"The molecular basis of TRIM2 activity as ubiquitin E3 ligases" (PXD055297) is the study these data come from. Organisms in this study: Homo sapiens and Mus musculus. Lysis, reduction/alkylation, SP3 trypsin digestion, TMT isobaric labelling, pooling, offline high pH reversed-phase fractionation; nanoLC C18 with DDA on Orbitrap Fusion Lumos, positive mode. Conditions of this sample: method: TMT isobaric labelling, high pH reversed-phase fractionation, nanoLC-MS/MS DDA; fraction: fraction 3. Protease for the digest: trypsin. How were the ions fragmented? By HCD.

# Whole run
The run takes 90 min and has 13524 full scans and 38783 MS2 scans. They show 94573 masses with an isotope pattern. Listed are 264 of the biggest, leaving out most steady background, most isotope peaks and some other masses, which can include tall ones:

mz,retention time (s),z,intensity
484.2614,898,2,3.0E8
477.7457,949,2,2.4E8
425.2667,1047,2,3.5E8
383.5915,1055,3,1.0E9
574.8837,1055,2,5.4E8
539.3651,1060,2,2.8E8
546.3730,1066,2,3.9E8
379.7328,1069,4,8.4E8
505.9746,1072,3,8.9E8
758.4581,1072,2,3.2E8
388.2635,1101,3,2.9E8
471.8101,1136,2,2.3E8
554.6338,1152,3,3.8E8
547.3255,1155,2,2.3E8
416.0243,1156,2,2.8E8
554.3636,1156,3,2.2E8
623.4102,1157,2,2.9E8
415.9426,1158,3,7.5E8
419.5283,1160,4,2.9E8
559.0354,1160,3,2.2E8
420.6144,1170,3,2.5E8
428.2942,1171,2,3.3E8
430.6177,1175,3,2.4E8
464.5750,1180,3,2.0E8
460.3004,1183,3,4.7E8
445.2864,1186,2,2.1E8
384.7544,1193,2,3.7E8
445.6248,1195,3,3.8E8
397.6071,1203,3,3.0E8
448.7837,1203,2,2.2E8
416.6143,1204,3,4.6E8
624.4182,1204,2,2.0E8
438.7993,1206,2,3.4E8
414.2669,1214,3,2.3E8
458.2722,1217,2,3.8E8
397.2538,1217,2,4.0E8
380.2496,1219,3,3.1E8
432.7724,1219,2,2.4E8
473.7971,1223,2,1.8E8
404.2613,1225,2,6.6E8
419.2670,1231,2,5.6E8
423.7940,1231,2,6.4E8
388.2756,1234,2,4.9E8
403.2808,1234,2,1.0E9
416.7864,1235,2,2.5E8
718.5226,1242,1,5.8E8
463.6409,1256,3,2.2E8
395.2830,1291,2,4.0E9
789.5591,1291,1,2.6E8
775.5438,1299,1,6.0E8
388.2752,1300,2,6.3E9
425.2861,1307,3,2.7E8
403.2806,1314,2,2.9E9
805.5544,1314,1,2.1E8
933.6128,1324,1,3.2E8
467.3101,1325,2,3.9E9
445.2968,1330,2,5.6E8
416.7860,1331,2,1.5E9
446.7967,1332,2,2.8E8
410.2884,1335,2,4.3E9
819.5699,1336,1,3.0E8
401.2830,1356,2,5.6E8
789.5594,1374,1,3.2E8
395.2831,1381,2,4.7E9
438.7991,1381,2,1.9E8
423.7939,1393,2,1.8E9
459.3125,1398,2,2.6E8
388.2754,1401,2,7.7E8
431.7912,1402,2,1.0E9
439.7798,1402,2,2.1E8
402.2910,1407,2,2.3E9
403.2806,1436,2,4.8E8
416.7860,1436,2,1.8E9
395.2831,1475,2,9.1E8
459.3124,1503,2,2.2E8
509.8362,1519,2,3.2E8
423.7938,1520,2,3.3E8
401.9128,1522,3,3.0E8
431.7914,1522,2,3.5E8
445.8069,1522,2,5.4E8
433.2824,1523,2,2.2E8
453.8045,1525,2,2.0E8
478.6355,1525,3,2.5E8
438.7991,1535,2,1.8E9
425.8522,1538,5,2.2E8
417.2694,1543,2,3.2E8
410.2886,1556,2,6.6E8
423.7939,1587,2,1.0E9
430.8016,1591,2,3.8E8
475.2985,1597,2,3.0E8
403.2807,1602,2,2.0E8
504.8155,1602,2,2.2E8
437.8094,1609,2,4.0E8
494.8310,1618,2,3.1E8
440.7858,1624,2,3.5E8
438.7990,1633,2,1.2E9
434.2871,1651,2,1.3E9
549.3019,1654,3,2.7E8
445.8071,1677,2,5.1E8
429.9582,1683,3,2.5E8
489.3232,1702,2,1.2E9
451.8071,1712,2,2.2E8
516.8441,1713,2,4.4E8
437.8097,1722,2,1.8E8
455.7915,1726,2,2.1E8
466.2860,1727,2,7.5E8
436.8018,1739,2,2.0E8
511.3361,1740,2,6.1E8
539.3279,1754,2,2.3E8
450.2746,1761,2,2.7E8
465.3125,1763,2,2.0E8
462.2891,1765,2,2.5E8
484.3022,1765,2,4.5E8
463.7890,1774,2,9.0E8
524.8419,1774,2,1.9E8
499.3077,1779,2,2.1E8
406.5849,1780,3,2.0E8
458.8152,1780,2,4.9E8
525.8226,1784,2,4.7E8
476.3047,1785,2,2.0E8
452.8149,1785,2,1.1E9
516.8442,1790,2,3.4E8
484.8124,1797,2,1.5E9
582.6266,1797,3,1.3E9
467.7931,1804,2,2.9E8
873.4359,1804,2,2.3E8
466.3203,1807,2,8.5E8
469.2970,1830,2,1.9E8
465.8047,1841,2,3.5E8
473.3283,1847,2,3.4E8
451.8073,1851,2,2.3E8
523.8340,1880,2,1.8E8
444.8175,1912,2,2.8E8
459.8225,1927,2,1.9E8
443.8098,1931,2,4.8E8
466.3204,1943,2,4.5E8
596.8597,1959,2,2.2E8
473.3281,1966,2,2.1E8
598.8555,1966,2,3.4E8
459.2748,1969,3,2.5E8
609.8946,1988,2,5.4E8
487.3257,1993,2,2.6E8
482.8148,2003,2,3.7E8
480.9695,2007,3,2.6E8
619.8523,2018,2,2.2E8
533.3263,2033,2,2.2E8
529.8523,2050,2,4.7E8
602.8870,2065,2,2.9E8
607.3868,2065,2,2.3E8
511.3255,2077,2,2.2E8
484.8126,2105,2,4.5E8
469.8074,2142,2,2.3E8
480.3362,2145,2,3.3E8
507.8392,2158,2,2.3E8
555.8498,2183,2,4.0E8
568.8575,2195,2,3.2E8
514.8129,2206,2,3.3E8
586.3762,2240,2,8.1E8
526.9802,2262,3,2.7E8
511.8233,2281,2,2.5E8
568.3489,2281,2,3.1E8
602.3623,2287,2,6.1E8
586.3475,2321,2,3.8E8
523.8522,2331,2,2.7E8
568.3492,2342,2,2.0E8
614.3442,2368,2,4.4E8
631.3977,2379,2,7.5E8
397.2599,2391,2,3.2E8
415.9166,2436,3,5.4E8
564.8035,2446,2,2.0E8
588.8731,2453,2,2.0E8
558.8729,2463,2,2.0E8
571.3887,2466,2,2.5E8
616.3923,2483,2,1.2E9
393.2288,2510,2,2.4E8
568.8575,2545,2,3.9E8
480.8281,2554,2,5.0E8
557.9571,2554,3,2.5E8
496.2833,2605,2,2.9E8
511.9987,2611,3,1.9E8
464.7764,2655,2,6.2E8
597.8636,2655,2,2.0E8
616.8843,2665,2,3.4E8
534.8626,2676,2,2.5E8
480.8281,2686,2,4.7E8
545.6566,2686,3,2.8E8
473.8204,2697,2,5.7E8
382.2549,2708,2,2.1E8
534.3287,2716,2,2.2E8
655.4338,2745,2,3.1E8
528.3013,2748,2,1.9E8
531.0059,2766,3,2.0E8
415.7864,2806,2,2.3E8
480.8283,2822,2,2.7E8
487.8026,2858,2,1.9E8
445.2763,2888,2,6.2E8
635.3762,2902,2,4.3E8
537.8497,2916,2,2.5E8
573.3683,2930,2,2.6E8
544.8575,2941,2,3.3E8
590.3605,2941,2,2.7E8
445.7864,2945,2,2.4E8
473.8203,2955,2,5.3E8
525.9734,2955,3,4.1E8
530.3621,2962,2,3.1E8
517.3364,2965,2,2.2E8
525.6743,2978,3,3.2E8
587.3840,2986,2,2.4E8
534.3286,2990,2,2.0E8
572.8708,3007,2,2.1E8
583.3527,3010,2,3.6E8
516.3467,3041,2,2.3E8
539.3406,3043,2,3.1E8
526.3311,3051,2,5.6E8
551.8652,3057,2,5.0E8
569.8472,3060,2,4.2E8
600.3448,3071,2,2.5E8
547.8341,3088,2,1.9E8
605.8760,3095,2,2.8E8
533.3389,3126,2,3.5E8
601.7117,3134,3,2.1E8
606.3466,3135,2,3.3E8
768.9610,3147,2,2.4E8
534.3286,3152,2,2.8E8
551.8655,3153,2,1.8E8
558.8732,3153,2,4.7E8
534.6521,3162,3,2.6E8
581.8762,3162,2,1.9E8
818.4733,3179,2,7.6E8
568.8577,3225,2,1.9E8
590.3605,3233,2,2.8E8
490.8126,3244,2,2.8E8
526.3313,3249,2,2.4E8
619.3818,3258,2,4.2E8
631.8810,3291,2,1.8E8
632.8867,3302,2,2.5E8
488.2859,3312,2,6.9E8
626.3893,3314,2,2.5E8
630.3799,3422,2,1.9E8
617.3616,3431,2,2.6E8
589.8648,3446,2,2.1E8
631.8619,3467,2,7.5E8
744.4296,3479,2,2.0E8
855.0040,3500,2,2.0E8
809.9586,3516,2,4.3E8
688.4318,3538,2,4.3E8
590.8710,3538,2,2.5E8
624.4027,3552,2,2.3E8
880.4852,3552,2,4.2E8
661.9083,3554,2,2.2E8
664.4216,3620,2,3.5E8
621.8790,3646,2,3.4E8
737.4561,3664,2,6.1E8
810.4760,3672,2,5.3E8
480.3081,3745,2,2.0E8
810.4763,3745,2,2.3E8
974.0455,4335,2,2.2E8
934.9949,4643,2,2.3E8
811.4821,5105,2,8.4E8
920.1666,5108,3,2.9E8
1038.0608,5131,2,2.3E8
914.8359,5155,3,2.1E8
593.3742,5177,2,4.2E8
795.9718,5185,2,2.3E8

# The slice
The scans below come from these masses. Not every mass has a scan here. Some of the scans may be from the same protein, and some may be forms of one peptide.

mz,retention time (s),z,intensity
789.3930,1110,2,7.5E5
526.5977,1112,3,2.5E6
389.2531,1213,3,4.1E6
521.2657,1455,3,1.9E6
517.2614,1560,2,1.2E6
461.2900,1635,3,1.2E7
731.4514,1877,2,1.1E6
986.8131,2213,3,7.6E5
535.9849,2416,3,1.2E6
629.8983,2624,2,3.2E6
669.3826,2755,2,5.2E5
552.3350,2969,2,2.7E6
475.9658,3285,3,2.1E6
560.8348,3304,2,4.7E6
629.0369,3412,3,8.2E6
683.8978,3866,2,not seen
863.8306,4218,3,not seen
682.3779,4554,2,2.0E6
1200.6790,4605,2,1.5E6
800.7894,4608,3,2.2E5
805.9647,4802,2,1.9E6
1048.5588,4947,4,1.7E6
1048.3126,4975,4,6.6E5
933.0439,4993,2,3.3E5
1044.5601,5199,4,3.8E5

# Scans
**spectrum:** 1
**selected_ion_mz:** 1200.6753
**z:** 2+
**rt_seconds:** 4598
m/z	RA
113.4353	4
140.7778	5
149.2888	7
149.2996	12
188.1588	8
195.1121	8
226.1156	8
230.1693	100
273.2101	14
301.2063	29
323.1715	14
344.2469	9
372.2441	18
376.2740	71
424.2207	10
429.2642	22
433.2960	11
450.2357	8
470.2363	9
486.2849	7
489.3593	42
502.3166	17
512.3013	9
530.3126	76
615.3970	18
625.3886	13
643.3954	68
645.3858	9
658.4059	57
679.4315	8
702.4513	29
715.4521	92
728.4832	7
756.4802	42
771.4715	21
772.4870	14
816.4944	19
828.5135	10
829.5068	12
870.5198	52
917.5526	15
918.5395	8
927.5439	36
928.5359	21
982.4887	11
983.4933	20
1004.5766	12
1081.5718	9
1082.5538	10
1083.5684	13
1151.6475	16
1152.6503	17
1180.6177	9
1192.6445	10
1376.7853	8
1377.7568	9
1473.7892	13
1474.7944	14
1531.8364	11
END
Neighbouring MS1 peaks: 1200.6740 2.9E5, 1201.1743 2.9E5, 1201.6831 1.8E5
Explained peaks: y1 = 376.2740, y2 = 489.3593, y4 = 715.4521, y5 = 816.4944, y6 = 917.5526, y7 = 1004.5766, y8 = 1151.6475, b1 = 301.2063, b2 = 372.2441, b3 = 429.2642, b4 = 530.3126, b5 = 643.3954, b6 = 756.4802, b7 = 870.5198, b8 = 927.5439, b4-H2O = 512.3013, b5-H2O = 625.3886, a1 = 273.2101, a2 = 344.2469, a4 = 502.3166, a5 = 615.3970, a6 = 728.4832, PP internal = 195.1121, PQ internal = 226.1156, PPQ internal = 323.1715, PPQF internal = 470.2363, whole tag = 230.1693, y8 isotope = 1152.6503
Likeliest peptide: (tmt)-AAGTLLNGPPQFSTTPEIK(tmt)
Confidence: 99%

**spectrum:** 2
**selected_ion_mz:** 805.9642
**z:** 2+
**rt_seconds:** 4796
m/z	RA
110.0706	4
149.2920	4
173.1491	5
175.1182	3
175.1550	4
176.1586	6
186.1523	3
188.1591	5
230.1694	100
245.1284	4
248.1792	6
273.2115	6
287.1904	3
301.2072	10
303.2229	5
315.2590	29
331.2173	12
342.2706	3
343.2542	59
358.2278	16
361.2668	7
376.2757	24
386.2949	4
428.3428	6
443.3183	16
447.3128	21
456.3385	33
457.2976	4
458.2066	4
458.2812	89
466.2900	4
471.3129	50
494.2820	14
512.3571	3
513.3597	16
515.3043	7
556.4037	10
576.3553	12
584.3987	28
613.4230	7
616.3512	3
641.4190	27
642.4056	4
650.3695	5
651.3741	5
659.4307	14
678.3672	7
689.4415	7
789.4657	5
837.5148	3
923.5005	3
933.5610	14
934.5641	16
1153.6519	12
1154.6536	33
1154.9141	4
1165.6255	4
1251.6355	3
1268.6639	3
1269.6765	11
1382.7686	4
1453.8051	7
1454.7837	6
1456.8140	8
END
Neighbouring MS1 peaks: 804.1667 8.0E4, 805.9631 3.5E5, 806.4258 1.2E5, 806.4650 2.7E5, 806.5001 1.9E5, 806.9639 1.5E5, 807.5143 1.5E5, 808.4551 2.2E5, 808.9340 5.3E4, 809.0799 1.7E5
Explained peaks: y1 = 376.2757, y2 = 447.3128, y3 = 576.3553, y4 = 689.4415, y6 = 933.5610, y8 = 1153.6519, y9 = 1268.6639, b1 = 343.2542, b2 = 458.2812, b3 = 515.3043, b4 = 678.3672, y9-NH3 = 1251.6355, a1 = 315.2590, a4 = 650.3695, whole tag = 230.1694, y6 isotope = 934.5641
Likeliest peptide: (tmt)-LN(deam)GYPFLEAK(tmt)
Confidence: 99%

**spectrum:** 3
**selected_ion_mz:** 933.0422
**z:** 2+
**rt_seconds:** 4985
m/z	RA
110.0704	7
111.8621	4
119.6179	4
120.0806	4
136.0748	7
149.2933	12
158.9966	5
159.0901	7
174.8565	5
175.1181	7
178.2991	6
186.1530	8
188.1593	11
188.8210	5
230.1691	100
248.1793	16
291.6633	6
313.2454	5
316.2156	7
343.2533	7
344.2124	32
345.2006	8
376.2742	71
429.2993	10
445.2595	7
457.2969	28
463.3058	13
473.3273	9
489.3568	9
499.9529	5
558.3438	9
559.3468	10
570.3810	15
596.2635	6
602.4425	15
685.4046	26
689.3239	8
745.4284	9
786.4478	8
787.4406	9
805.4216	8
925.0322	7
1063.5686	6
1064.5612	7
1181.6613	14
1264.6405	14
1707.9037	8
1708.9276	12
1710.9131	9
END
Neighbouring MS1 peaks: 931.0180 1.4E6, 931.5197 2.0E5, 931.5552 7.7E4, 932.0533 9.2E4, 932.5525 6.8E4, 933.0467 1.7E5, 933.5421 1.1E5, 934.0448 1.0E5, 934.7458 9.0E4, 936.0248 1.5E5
Explained peaks: y1 = 376.2742, y2 = 489.3568, y3 = 602.4425, b1 = 344.2124, b2 = 457.2969, b3 = 570.3810, b4 = 685.4046, b5 = 786.4478, b7 = 1063.5686, a1 = 316.2156, a2 = 429.2993, Y immonium = 136.0748, whole tag = 230.1691
Likeliest peptide: (tmt)-NLLDTYNAELLK(tmt)
Confidence: 99%

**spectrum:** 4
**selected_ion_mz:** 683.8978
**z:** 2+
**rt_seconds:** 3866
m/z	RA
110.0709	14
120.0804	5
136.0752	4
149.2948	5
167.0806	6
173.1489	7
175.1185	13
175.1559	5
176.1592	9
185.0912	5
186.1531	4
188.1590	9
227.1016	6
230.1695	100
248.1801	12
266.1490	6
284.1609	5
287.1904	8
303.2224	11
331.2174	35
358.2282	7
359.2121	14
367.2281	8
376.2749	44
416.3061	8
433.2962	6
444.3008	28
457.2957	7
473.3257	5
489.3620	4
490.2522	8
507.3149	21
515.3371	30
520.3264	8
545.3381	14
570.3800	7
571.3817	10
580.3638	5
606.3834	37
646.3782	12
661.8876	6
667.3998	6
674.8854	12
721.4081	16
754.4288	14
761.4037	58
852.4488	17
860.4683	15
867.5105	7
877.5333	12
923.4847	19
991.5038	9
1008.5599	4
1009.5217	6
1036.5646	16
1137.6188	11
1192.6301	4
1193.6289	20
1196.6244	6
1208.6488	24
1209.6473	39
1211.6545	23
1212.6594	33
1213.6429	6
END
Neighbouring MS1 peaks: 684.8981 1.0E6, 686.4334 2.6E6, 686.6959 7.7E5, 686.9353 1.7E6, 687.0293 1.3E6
Explained peaks: y1 = 376.2749, y2 = 507.3149, y3 = 606.3834, y4 = 721.4081, y5 = 852.4488, y6 = 923.4847, y7 = 1036.5646, b1 = 331.2174, b2 = 444.3008, b3 = 515.3371, b4 = 646.3782, b5 = 761.4037, b6 = 860.4683, b7 = 991.5038, a1 = 303.2224, a2 = 416.3061, p-H2O^2 = 674.8854, whole tag = 230.1695
Likeliest peptide: (tmt)-TLAMDVMK(tmt)
Confidence: 99%

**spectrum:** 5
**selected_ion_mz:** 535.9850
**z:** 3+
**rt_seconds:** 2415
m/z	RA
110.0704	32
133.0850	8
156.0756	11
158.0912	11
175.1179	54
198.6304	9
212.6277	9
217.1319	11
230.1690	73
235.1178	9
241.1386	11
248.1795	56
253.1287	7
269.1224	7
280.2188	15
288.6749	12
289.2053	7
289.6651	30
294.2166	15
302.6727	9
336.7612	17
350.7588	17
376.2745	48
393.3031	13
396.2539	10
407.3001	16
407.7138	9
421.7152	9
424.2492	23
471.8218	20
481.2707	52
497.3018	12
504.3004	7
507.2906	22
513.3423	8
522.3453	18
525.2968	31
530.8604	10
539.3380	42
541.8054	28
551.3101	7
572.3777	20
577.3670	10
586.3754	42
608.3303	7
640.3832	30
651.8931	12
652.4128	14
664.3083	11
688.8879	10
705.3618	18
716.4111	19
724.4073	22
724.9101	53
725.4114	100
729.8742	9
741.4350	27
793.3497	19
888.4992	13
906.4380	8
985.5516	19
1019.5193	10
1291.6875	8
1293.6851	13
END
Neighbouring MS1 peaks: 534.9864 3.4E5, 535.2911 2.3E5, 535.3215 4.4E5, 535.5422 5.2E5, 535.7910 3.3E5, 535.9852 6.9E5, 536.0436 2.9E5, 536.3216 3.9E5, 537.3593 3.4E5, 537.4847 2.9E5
Explained peaks: y1 = 175.1179, y5 = 664.3083, y6 = 793.3497, y7 = 906.4380, y8 = 1019.5193, b1^2 = 294.2166, b2^2 = 350.7588, b3^2 = 407.3001, b4^2 = 471.8218, b5^2 = 522.3453, b6^2 = 586.3754, b7^2 = 651.8931, b8^2 = 716.4111, y1-NH3 = 158.0912, b5-H2O^2 = 513.3423, b6-H2O^2 = 577.3670, whole tag = 230.1690
Likeliest peptide: (tmt)-K(tmt)LIETQMER
Confidence: 99%

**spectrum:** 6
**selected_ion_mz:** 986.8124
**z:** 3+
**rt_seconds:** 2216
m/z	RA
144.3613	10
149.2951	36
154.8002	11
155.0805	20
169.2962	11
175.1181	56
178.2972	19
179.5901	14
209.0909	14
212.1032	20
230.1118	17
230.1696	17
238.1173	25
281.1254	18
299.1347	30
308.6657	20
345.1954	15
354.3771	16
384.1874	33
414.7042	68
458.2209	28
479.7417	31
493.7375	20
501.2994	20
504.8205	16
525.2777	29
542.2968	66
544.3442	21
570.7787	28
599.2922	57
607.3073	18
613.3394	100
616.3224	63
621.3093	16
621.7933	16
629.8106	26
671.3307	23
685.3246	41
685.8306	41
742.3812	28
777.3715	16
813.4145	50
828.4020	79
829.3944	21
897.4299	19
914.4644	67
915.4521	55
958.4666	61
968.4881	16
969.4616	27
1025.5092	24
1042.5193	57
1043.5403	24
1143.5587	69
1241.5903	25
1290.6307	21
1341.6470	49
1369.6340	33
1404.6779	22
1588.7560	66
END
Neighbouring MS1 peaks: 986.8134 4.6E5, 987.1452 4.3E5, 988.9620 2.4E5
Explained peaks: y1 = 175.1181, y5 = 542.2968, y6 = 613.3394, y7 = 742.3812, y8 = 813.4145, y9 = 914.4644, y10 = 1042.5193, y11 = 1143.5587, y12 = 1290.6307, y13 = 1404.6779, y15 = 1588.7560, b1 = 345.1954, b2 = 501.2994, b3 = 616.3224, b3^2 = 308.6657, b5 = 828.4020, b5^2 = 414.7042, b6^2 = 458.2209, b7^2 = 493.7375, b9^2 = 570.7787, b10 = 1241.5903, b10^2 = 621.3093, b11 = 1369.6340, b11^2 = 685.3246, b13^2 = 777.3715, b16^2 = 958.4666, y5-NH3 = 525.2777, y10-NH3 = 1025.5092, b3-NH3 = 599.2922, b6-H2O = 897.4299, b7-NH3 = 969.4616, a11 = 1341.6470, PG internal = 155.0805, PN internal = 212.1032, TQ internal = 230.1118, PSN-H2O internal = 281.1254, PSN internal = 299.1347, PGTQ internal = 384.1874, whole tag = 230.1696, b11^2 isotope = 685.8306
Likeliest peptide: (tmt)-DRDPDSAPGTQPSNFTQTAEAPNGVR as its M+1 isotope
Confidence: 99%

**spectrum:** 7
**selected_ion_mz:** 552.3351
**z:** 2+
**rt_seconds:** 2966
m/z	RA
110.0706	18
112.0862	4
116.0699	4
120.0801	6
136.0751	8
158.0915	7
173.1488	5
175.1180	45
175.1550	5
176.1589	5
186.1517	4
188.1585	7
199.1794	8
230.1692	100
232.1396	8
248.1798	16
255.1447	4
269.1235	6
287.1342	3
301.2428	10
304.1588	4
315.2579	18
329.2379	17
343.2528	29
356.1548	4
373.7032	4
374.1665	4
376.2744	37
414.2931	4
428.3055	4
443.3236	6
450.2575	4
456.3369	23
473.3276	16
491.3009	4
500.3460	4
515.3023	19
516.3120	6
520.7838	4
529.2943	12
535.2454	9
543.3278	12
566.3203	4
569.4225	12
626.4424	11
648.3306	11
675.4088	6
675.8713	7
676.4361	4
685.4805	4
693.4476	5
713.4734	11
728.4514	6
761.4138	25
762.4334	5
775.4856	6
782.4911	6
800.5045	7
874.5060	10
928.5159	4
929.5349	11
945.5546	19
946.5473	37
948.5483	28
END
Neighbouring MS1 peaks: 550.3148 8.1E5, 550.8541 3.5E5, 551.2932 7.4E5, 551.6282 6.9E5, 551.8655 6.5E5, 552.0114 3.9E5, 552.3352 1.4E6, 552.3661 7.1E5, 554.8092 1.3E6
Explained peaks: y1 = 175.1180, y2 = 304.1588, y5 = 535.2454, y6 = 648.3306, y7 = 761.4138, b1 = 343.2528, b2 = 456.3369, b3 = 569.4225, b4 = 626.4424, b5 = 713.4734, b6 = 800.5045, y1-NH3 = 158.0915, y2-NH3 = 287.1342, y3-NH3 = 374.1665, b6-H2O = 782.4911, a1 = 315.2579, a5 = 685.4805, p-H2O^2 = 543.3278, R-NH3 immonium = 112.0862, whole tag = 230.1692
Likeliest peptide: (tmt)-LLLGSSER
Confidence: 99%

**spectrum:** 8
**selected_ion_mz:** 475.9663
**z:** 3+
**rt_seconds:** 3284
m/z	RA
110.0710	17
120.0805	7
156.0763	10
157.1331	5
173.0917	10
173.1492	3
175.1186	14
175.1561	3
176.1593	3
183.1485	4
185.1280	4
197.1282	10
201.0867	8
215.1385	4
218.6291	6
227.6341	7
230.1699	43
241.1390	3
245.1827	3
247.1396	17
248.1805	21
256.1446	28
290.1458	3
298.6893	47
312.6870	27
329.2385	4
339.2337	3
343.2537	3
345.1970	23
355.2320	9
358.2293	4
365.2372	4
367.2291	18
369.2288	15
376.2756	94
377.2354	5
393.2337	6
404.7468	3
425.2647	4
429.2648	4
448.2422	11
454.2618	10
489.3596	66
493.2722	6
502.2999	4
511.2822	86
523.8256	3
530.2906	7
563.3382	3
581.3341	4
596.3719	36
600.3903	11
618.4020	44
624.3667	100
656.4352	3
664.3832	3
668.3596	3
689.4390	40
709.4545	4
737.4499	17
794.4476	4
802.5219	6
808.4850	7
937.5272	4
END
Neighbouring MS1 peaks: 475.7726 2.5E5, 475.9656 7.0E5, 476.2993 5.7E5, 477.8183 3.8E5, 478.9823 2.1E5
Explained peaks: y1 = 376.2756, y2 = 489.3596, y2^2 = 245.1827, y3 = 618.4020, y4 = 689.4390, y5 = 802.5219, b1 = 367.2291, b2 = 454.2618, b2^2 = 227.6341, b3 = 511.2822, b3^2 = 256.1446, b4 = 624.3667, b4^2 = 312.6870, b5 = 737.4499, b5^2 = 369.2288, b6 = 808.4850, b6^2 = 404.7468, b7 = 937.5272, y3-H2O = 600.3903, b2-H2O^2 = 218.6291, b3-H2O = 493.2722, b3-H2O^2 = 247.1396, a1 = 339.2337, a4 = 596.3719, a5 = 709.4545, LA-CO internal = 157.1331, AE-CO internal = 173.0917, LA internal = 185.1280, AE internal = 201.0867, GLLA internal = 355.2320, H immonium = 110.0710, whole tag = 230.1699
Likeliest peptide: (tmt)-HSGLLAELK(tmt)
Confidence: 99%

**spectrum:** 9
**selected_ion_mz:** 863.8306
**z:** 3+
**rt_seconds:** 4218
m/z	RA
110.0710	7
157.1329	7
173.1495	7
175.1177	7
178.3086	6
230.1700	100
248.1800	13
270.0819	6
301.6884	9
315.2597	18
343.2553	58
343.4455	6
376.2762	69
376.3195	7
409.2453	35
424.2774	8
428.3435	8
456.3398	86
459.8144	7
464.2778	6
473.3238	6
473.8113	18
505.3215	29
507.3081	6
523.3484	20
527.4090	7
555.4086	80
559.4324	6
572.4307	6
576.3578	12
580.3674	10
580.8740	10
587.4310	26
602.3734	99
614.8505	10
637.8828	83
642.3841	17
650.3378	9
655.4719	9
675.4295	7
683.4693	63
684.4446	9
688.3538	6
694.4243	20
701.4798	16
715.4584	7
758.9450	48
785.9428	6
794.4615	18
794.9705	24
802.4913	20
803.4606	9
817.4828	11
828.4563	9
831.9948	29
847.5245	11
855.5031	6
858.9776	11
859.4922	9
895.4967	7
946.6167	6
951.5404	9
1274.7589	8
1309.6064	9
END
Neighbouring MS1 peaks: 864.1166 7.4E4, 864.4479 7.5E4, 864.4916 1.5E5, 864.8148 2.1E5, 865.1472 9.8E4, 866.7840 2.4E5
Explained peaks: y1 = 376.2762, y2 = 505.3215, y3 = 602.3734, y3^2 = 301.6884, y4 = 715.4584, y5 = 802.4913, b1 = 587.4310, b3^2 = 424.2774, b4 = 946.6167, b4^2 = 473.8113, b5^2 = 523.3484, b6^2 = 580.3674, b7 = 1274.7589, b7^2 = 637.8828, b8^2 = 694.4243, b9^2 = 758.9450, b10^2 = 794.4615, b11^2 = 858.9776, a1 = 559.4324, whole tag = 230.1700, b6^2 isotope = 580.8740, b10^2 isotope = 794.9705
Likeliest peptide: (tmt)-K(tmt)PYVVNDLEAEASLPEK(tmt)
Confidence: 99%

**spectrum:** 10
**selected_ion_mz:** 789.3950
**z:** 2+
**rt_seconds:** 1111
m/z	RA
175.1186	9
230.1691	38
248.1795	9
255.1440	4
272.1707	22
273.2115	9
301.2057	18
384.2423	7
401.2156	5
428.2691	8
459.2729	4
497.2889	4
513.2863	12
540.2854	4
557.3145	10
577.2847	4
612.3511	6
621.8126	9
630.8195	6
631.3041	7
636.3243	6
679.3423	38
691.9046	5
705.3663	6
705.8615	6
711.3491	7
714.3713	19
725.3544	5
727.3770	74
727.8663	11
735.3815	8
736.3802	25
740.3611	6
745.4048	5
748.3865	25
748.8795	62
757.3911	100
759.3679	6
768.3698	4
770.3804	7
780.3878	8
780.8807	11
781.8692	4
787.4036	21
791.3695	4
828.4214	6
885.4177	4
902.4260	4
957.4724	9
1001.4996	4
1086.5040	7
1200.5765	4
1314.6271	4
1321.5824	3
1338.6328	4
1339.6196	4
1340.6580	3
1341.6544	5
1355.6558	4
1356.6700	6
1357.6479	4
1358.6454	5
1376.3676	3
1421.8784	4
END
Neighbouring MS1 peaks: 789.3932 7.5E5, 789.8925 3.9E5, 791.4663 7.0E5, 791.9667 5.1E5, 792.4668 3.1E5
Explained peaks: y1 = 175.1186, y2 = 272.1707, y3 = 428.2691, y4 = 557.3145, y6 = 787.4036, y7 = 902.4260, y8 = 1001.4996, b1 = 301.2057, b3 = 577.2847, b5 = 791.3695, y2-NH3 = 255.1440, y4-NH3 = 540.2854, y6-NH3 = 770.3804, b2-CH4SO = 384.2423, b3-CH4SO = 513.2863, b4-CH4SO = 612.3511, b5-CH4SO = 727.3770, b7-CH4SO = 957.4724, a1 = 273.2115, p-CH4SO^2 = 757.3911, p-H2O^2 = 780.3878, p-NH3^2 = 780.8807, whole tag = 230.1691
Likeliest peptide: (tmt)-AM(ox)EVDTEERPR
Confidence: 99%

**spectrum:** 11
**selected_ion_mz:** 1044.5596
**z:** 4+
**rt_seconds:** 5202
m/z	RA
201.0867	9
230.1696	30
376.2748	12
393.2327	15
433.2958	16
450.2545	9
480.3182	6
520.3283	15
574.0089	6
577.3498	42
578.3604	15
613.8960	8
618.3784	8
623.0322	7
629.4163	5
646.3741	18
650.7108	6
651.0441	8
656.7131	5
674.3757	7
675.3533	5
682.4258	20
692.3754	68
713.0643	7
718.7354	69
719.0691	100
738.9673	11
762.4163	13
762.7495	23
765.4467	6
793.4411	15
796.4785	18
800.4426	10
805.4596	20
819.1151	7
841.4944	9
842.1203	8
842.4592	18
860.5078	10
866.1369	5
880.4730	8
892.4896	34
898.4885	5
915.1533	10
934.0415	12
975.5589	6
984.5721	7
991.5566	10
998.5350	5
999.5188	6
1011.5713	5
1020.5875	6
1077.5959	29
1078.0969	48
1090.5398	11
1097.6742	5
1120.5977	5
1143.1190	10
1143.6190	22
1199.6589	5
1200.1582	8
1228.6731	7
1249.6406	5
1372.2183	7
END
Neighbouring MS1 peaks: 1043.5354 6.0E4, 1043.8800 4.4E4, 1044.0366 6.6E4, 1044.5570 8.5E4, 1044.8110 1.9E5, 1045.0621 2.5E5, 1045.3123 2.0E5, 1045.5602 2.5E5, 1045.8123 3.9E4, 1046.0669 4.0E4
Explained peaks: y1 = 376.2748, y2 = 433.2958, y3 = 520.3283, y4 = 577.3498, y5 = 692.3754, y6 = 805.4596, y7 = 892.4896, y8 = 991.5566, y9 = 1120.5977, y10 = 1249.6406, b5^2 = 480.3182, b8^2 = 613.8960, b9^2 = 682.4258, b10^2 = 738.9673, b11^2 = 796.4785, b12^2 = 860.5078, b12^3 = 574.0089, b13^2 = 934.0415, b13^3 = 623.0322, b14^2 = 984.5721, b14^3 = 656.7131, b16^2 = 1077.5959, b16^3 = 718.7354, b17^2 = 1143.1190, b17^3 = 762.4163, b18^2 = 1199.6589, b19^3 = 819.1151, y5-NH3 = 675.3533, b14-H2O^2 = 975.5589, b15-NH3^2 = 1011.5713, AE internal = 201.0867, IGTK(tmt) internal = 629.4163, whole tag = 230.1696, b16^3 isotope = 719.0691, b17^3 isotope = 762.7495, b16^2 isotope = 1078.0969, b17^2 isotope = 1143.6190, b18^2 isotope = 1200.1582
Likeliest peptide: (tmt)-TIGTK(tmt)PVAHIDQFTADMLGSAELAEEVSLN(deam)GSGK(tmt)
Confidence: 99%

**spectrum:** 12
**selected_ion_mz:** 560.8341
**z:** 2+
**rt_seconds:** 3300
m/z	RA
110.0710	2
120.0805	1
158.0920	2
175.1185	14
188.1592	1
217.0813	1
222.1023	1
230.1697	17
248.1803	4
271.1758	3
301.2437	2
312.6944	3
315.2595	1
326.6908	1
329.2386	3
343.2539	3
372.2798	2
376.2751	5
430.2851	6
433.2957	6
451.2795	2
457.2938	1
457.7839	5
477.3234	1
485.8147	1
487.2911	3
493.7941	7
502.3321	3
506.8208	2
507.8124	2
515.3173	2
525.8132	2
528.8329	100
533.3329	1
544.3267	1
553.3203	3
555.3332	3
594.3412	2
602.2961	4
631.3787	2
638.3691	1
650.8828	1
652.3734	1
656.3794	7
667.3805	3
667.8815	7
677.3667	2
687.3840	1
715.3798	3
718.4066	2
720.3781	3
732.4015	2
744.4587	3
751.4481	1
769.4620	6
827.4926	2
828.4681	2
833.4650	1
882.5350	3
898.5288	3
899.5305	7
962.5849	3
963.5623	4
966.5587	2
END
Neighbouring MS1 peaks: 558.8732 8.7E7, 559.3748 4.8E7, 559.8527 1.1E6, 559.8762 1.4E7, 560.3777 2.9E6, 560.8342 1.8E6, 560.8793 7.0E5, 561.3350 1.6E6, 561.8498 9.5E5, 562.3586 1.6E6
Explained peaks: y1 = 175.1185, y4 = 502.3321, y5 = 631.3787, y6 = 744.4587, b4 = 720.3781, b5 = 833.4650, y1-NH3 = 158.0920, y2-NH3 = 271.1758, b3-CH4SO = 555.3332, b4-CH4SO = 656.3794, b5-CH4SO = 769.4620, p-CH4SO^2 = 528.8329, whole tag = 230.1697
Likeliest peptide: (tmt)-M(ox)LETILR
Confidence: 90%

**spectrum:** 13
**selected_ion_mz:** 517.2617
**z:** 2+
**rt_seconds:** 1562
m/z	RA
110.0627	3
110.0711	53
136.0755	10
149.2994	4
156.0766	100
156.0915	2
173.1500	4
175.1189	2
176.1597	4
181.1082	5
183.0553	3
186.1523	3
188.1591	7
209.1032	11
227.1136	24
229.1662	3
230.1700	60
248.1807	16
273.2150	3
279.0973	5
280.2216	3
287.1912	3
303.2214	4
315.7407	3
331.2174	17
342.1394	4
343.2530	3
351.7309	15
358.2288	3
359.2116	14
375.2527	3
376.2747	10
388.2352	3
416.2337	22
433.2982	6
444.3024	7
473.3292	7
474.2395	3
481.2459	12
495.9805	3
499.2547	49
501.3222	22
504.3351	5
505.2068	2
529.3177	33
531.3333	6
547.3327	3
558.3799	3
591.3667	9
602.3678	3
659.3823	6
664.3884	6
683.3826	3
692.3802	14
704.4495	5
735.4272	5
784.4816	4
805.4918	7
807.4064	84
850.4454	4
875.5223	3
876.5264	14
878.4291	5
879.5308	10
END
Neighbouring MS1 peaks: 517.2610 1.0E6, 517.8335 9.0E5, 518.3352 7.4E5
Explained peaks: y1 = 156.0766, y2 = 227.1136, y3 = 342.1394, y4 = 505.2068, b1 = 359.2116, b2 = 416.2337, b3 = 529.3177, b4 = 692.3802, b5 = 807.4064, y2-H2O = 209.1032, a1 = 331.2174, a2 = 388.2352, a3 = 501.3222, a4 = 664.3884, YD internal = 279.0973, H immonium = 110.0711, Y immonium = 136.0755, whole tag = 230.1700
Likeliest peptide: (tmt)-EGIYDAH
Confidence: 98%

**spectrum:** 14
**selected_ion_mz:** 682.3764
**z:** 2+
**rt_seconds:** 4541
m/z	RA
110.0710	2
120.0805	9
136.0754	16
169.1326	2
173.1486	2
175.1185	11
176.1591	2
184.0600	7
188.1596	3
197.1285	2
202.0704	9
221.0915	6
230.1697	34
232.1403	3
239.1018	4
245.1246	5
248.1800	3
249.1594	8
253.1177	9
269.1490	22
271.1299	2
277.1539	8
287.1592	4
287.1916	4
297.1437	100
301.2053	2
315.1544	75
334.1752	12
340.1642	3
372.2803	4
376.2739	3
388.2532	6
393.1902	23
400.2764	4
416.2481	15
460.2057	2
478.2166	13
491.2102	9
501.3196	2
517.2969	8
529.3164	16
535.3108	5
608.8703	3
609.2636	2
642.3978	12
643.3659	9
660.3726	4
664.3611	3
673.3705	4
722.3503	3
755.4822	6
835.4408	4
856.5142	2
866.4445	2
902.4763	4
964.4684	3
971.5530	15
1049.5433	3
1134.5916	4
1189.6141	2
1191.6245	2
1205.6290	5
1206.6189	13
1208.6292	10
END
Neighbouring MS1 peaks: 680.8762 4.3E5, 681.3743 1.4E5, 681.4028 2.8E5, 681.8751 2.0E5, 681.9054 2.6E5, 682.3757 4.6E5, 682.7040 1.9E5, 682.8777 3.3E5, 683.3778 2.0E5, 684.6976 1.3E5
Explained peaks: y1 = 175.1185, y3 = 393.1902, y5 = 609.2636, y6 = 722.3503, y7 = 835.4408, y8 = 964.4684, b1 = 287.1916, b2 = 400.2764, b3 = 529.3164, b4 = 642.3978, b5 = 755.4822, b7 = 971.5530, b9 = 1189.6141, y2-NH3 = 245.1246, a2 = 372.2803, a3 = 501.3196, p-H2O^2 = 673.3705, whole tag = 230.1697
Likeliest peptide: (tmt)-GLEILTDMSR
Confidence: 50%
Alternative assignments: (tmt)-GIEILTDMSR 50%
The I/L forms fit the peaks equally well.

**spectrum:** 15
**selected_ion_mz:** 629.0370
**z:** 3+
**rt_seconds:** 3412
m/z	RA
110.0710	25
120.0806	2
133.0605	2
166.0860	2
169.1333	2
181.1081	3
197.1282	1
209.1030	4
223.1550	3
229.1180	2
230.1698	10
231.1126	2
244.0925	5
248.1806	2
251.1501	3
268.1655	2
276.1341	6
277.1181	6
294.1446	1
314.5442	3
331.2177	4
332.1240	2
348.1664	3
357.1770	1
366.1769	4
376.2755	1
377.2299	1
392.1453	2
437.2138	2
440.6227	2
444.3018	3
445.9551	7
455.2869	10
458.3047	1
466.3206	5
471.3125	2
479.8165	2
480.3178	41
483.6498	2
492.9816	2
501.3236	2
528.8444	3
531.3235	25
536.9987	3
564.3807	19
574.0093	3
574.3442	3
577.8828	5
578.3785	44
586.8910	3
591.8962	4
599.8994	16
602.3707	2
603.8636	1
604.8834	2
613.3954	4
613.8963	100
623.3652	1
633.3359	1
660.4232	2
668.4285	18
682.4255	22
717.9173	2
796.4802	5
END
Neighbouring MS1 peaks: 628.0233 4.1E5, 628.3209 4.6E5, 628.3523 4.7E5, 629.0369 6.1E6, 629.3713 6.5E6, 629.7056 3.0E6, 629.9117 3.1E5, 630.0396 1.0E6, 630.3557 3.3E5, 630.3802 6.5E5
Compared with scan 11, this peptide measures about 2290.12 Da lighter. Shared peaks include scan 11's b5^2, b8^2, b9^2 and b11^2.
Explained peaks: y1 = 166.0860, y2 = 294.1446, b1 = 331.2177, b2 = 444.3018, b3 = 501.3236, b4 = 602.3707, b5^2 = 480.3178, b6^2 = 528.8444, b7^2 = 578.3785, b8^2 = 613.8963, b9^2 = 682.4255, b11^2 = 796.4802, y2-H2O = 276.1341, y2-NH3 = 277.1181, y3-NH3 = 392.1453, b5-H2O^2 = 471.3125, p-NH3^3 = 623.3652, PV-CO internal = 169.1333, AH-CO internal = 181.1081, PV internal = 197.1282, AH internal = 209.1030, HI-CO internal = 223.1550, ID internal = 229.1180, DQ internal = 244.0925, HI internal = 251.1501, PVA internal = 268.1655, IDQ internal = 357.1770, HID internal = 366.1769, AHID internal = 437.2138, PVAHID internal = 633.3359, H immonium = 110.0710, F immonium = 120.0806, whole tag = 230.1698
Likeliest peptide: (tmt)-TIGTK(tmt)PVAHIDQF
Confidence: 99%

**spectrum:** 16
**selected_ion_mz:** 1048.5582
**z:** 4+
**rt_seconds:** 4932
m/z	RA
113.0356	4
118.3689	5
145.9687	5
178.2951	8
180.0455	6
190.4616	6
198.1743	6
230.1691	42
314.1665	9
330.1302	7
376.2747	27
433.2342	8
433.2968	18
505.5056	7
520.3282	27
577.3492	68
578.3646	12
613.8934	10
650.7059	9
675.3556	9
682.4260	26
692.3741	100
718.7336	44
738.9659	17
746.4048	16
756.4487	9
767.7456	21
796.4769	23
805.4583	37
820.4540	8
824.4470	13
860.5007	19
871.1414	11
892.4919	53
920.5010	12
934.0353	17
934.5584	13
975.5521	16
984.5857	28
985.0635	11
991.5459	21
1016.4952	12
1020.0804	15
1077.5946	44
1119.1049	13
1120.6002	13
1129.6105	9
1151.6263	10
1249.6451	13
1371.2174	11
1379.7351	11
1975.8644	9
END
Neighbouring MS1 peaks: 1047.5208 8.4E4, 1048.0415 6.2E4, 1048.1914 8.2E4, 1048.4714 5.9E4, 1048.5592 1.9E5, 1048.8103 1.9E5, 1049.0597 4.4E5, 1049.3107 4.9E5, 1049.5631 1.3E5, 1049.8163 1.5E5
Compared with scan 11, this peptide measures about 15.99 Da heavier. The peaks in common include scan 11's y3, y4, y5, y6, y7, y8, y9 and y10. Moved by the same mass, divided by the ion's charge: that scan's b17^3 to 767.7456, b19^3 to 824.4470.
Explained peaks: y1 = 376.2747, y2 = 433.2968, y3 = 520.3282, y4 = 577.3492, y5 = 692.3741, y6 = 805.4583, y7 = 892.4919, y8 = 991.5459, y9 = 1120.6002, y10 = 1249.6451, b8^2 = 613.8934, b9^2 = 682.4260, b10^2 = 738.9659, b11^2 = 796.4769, b12^2 = 860.5007, b13^2 = 934.0353, b15^2 = 1020.0804, b16^2 = 1077.5946, b16^3 = 718.7336, b17^3 = 767.7456, b19^3 = 824.4470, b22^2 = 1379.7351, y5-NH3 = 675.3556, b14-H2O^2 = 975.5521, b22-NH3^2 = 1371.2174, AEE internal = 330.1302, whole tag = 230.1691
Likeliest peptide: (tmt)-TIGTK(tmt)PVAHIDQFTADM(ox)LGSAELAEEVSLN(deam)GSGK(tmt)
Confidence: 99%

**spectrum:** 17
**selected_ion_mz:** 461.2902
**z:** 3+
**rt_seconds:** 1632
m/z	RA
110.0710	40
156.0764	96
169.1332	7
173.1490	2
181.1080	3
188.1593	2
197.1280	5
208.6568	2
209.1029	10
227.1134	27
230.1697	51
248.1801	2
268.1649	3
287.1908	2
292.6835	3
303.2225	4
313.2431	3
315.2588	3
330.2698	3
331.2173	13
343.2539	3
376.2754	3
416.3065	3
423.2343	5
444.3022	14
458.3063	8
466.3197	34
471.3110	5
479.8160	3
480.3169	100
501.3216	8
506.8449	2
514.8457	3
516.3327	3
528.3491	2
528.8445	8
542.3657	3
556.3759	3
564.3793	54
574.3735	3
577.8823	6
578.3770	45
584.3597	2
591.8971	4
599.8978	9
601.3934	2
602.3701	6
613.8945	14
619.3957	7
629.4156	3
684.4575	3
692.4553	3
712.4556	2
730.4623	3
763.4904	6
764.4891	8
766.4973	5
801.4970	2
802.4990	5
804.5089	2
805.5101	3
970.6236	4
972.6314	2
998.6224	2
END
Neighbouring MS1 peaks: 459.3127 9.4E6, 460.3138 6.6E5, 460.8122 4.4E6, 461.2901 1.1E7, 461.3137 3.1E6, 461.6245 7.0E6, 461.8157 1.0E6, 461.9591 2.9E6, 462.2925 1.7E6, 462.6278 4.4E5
Against scan 15, the neutral mass is about 503.24 Da lighter. The peaks in common include scan 15's b1, b2, b3, b4, b5^2, b6^2, b7^2 and b8^2.
Explained peaks: y1 = 156.0764, y2 = 227.1134, y4 = 423.2343, b1 = 331.2173, b2 = 444.3022, b3 = 501.3216, b4 = 602.3701, b5^2 = 480.3169, b6^2 = 528.8445, b7^2 = 578.3770, b8^2 = 613.8945, y2-H2O = 209.1029, b4-H2O = 584.3597, b5-H2O^2 = 471.3110, a1 = 303.2225, a2 = 416.3065, a4 = 574.3735, PV-CO internal = 169.1332, PV internal = 197.1280, PVA internal = 268.1649, GTK(tmt) internal = 516.3327, IGTK(tmt) internal = 629.4156, H immonium = 110.0710, whole tag = 230.1697
Likeliest peptide: (tmt)-TIGTK(tmt)PVAH
Confidence: 99%

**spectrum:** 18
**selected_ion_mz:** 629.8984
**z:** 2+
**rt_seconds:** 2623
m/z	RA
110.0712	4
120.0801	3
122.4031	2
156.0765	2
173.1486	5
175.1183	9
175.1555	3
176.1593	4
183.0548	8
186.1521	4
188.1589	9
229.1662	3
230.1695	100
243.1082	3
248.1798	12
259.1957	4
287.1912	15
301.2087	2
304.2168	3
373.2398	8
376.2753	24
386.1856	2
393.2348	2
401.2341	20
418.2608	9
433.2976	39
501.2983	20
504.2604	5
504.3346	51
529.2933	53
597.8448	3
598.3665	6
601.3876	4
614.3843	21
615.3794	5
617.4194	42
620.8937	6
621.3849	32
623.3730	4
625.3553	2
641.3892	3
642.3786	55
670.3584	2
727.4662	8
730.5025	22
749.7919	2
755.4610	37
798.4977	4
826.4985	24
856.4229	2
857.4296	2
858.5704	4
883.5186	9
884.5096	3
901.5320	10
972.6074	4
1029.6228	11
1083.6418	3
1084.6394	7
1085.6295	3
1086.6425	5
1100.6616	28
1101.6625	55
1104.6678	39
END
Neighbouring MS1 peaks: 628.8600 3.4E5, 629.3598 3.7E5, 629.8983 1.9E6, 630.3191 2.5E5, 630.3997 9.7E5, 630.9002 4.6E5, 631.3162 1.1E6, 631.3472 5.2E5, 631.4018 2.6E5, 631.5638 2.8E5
Explained peaks: y1 = 376.2753, y2 = 433.2976, y3 = 504.3346, y4 = 617.4194, y5 = 730.5025, y7 = 972.6074, b1 = 287.1912, b2 = 401.2341, b3 = 529.2933, b4 = 642.3786, b5 = 755.4610, b6 = 826.4985, b7 = 883.5186, b4-NH3 = 625.3553, a1 = 259.1957, a2 = 373.2398, a3 = 501.2983, a4 = 614.3843, a5 = 727.4662, p-H2O^2 = 620.8937, p-NH3^2 = 621.3849, NQ internal = 243.1082, whole tag = 230.1695
Likeliest peptide: (tmt)-GNQLLAGK(tmt)
Confidence: 99%

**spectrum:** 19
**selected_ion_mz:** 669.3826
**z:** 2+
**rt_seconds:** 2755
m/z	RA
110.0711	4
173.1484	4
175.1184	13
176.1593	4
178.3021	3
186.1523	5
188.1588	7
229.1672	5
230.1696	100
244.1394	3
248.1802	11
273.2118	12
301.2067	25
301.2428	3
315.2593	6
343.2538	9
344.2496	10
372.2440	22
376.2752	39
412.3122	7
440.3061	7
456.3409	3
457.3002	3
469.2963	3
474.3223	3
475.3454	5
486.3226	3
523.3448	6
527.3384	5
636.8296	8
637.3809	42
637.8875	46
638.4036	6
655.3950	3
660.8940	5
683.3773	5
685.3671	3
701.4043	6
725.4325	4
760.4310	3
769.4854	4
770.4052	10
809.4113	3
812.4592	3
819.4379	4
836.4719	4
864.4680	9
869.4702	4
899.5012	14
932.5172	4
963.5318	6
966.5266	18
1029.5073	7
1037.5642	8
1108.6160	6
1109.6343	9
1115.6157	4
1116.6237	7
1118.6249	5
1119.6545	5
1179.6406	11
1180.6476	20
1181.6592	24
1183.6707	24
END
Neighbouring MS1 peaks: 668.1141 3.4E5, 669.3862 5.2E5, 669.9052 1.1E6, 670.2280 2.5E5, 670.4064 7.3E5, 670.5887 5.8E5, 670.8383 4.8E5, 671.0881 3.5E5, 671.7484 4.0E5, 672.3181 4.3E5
Explained peaks: y1 = 376.2752, y2 = 523.3448, y3 = 683.3773, y4 = 770.4052, y5 = 869.4702, y6 = 966.5266, y7 = 1037.5642, b1 = 301.2067, b2 = 372.2440, b3 = 469.2963, b5 = 655.3950, b5-H2O = 637.3809, a1 = 273.2118, a2 = 344.2496, whole tag = 230.1696
Likeliest peptide: (tmt)-AAPVSC(cam)FK(tmt)
Confidence: 90%

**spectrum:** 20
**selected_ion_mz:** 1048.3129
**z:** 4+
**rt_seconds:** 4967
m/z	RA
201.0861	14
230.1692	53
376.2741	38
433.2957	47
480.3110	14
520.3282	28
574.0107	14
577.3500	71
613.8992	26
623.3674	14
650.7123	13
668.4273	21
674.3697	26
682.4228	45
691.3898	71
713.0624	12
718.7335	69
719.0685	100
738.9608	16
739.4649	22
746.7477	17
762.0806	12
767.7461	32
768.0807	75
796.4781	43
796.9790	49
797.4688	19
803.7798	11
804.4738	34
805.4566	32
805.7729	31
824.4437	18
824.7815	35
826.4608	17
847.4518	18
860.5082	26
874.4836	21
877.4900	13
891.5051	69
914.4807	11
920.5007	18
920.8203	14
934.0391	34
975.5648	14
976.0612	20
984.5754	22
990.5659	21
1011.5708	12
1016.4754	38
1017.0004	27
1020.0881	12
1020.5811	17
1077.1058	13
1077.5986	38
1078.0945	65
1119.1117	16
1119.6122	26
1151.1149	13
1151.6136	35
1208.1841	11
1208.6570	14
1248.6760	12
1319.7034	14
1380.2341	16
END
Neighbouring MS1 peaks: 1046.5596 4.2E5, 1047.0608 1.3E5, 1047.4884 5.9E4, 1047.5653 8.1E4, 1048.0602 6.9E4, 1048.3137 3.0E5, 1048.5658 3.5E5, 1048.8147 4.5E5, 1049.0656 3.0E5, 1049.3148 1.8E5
Compared with scan 16, the neutral mass is about 0.98 Da lighter. Recurring here: scan 16's b16^2, b16^3, b17^3, b19^3, y1, y2, y3 and y4. Moved by the same mass: scan 16's y5 to 691.3898, y6 to 804.4738, y7 to 891.5051, y8 to 990.5659, y9 to 1119.6122.
Explained peaks: y1 = 376.2741, y2 = 433.2957, y3 = 520.3282, y4 = 577.3500, y5 = 691.3898, y6 = 804.4738, y7 = 891.5051, y8 = 990.5659, y9 = 1119.6122, y10 = 1248.6760, y11 = 1319.7034, b5^2 = 480.3110, b8^2 = 613.8992, b9^2 = 682.4228, b10^2 = 738.9608, b11^2 = 796.4781, b12^2 = 860.5082, b12^3 = 574.0107, b13^2 = 934.0391, b14^2 = 984.5754, b15^2 = 1020.0881, b16^2 = 1077.5986, b16^3 = 718.7335, b17^2 = 1151.1149, b17^3 = 767.7461, b19^3 = 824.4437, y5-NH3 = 674.3697, y7-NH3 = 874.4836, b14-H2O^2 = 975.5648, b14-NH3^2 = 976.0612, b15-NH3^2 = 1011.5708, AE internal = 201.0861, whole tag = 230.1692, b16^3 isotope = 719.0685, b10^2 isotope = 739.4649, b17^3 isotope = 768.0807, b11^2 isotope = 796.9790, b19^3 isotope = 824.7815, b15^2 isotope = 1020.5811, b16^2 isotope = 1078.0945, b17^2 isotope = 1151.6136
Likeliest peptide: (tmt)-TIGTK(tmt)PVAHIDQFTADM(ox)LGSAELAEEVSLNGSGK(tmt)
Confidence: 99%

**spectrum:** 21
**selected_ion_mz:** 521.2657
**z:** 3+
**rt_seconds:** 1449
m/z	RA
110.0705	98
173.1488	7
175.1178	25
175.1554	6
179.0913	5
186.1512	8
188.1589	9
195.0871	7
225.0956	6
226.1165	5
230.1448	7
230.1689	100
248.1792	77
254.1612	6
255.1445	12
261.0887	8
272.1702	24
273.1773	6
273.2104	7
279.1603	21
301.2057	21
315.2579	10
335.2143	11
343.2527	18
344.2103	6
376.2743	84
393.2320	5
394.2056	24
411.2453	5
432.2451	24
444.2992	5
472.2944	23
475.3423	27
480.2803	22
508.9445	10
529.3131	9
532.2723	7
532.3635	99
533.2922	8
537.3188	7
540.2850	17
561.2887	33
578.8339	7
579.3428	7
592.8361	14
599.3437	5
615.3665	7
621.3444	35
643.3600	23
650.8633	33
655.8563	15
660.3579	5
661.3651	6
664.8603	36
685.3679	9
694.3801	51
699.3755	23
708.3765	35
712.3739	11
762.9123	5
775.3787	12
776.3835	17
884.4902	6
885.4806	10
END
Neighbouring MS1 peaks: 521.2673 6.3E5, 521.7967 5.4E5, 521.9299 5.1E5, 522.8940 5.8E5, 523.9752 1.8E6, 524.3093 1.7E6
Relative to scan 10, this peptide measures about 16.00 Da lighter. Recurring here: that scan's b1, y1 and y2. Shifted by that mass: scan 10's b3 to 561.2887, b5 to 775.3787.
Explained peaks: y1 = 175.1178, y2 = 272.1702, y4^2 = 279.1603, y6^2 = 394.2056, b1 = 301.2057, b2 = 432.2451, b3 = 561.2887, b4 = 660.3579, b5 = 775.3787, y2-H2O = 254.1612, y2-NH3 = 255.1445, y3-NH3 = 411.2453, y4-NH3 = 540.2850, a1 = 273.2104, a3 = 533.2922, whole tag = 230.1689
Likeliest peptide: (tmt)-AMEVDTEERPR
Confidence: 99%

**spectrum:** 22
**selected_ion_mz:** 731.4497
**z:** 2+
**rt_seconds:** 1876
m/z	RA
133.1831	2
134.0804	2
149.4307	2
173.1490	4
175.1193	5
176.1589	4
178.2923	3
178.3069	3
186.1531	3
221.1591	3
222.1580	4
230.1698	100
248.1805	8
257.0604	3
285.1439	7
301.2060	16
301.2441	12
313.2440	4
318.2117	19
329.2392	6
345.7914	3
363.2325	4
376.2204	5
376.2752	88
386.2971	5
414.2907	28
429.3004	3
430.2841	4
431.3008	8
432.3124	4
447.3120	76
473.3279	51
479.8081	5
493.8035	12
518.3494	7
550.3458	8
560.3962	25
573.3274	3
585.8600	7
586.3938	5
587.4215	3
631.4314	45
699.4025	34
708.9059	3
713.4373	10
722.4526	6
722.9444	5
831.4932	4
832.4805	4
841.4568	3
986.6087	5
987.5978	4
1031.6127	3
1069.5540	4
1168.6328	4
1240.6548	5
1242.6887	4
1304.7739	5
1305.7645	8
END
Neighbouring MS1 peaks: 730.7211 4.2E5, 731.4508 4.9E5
Explained peaks: no ion series assigned
Likeliest peptide: no reliable match

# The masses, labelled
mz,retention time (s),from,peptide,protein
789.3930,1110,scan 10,(tmt)-AM(ox)EVDTEERPR,Nop16
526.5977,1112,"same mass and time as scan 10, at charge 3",(tmt)-AM(ox)EVDTEERPR,Nop16
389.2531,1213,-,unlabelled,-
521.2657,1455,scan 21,(tmt)-AMEVDTEERPR,Nop16
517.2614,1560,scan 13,(tmt)-EGIYDAH,Clcn5
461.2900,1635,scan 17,(tmt)-TIGTK(tmt)PVAH,Cct4
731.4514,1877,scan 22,unlabelled,-
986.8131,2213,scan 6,(tmt)-DRDPDSAPGTQPSNFTQTAEAPNGVR as its M+1 isotope,Kmt2a
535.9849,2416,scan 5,(tmt)-K(tmt)LIETQMER,Cnot3
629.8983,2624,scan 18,(tmt)-GNQLLAGK(tmt),Kmt2a
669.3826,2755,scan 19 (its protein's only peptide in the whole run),(tmt)-AAPVSC(cam)FK(tmt),L3mbtl2 (rests on one peptide)
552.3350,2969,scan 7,(tmt)-LLLGSSER,Haus5
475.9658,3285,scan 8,(tmt)-HSGLLAELK(tmt),Haus5
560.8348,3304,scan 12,(tmt)-M(ox)LETILR,Cnot3
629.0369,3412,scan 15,(tmt)-TIGTK(tmt)PVAHIDQF,Cct4
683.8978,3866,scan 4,(tmt)-TLAMDVMK(tmt),Clcn5
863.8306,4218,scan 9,(tmt)-K(tmt)PYVVNDLEAEASLPEK(tmt),Nop16
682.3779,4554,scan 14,(tmt)-GLEILTDMSR (I or L uncertain),Cct4
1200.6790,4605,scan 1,(tmt)-AAGTLLNGPPQFSTTPEIK(tmt),Cnot3
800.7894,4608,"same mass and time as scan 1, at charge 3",(tmt)-AAGTLLNGPPQFSTTPEIK(tmt),Cnot3
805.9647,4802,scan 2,(tmt)-LN(deam)GYPFLEAK(tmt),Clcn5
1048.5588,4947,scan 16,(tmt)-TIGTK(tmt)PVAHIDQFTADM(ox)LGSAELAEEVSLN(deam)GSGK(tmt),Cct4
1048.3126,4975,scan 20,(tmt)-TIGTK(tmt)PVAHIDQFTADM(ox)LGSAELAEEVSLNGSGK(tmt),Cct4
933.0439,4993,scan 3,(tmt)-NLLDTYNAELLK(tmt),Kmt2a
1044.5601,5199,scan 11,(tmt)-TIGTK(tmt)PVAHIDQFTADMLGSAELAEEVSLN(deam)GSGK(tmt),Cct4

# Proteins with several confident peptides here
- Scans 1, 5 and 12: 3 peptides of CCR4-NOT transcription complex subunit 3 (Cnot3, Q8K0V4). These scans cover residues 82-90, 182-188 and 515-533 of its 751 residues.
- Scans 2, 4 and 13: 3 peptides of H(+)/Cl(-) exchange transporter 5 (Clcn5, Q9WVD4). These scans cover residues 625-631, 634-643 and 650-657 of its 816 residues.
- Scans 3, 6 and 18: 3 peptides of Histone-lysine N-methyltransferase 2A (Kmt2a, P55200). These scans cover residues 2815-2826, 3452-3459 and 3468-3493 of its 3966 residues.
- Scans 7 and 8: 2 peptides of HAUS augmin-like complex subunit 5 (Haus5, Q9D786). These scans cover residues 332-339 and 348-356 of its 619 residues.
- Scans 9, 10 and 21: 2 peptides of Nucleolar protein 16 (Nop16, Q9CPT5). These scans cover residues 75-85 and 90-106 of its 178 residues.
- Scans 11, 14, 15, 16, 17 and 20: 4 peptides of T-complex protein 1 subunit delta (Cct4, P80315). These scans cover residues 144-153 and 339-372 of its 539 residues.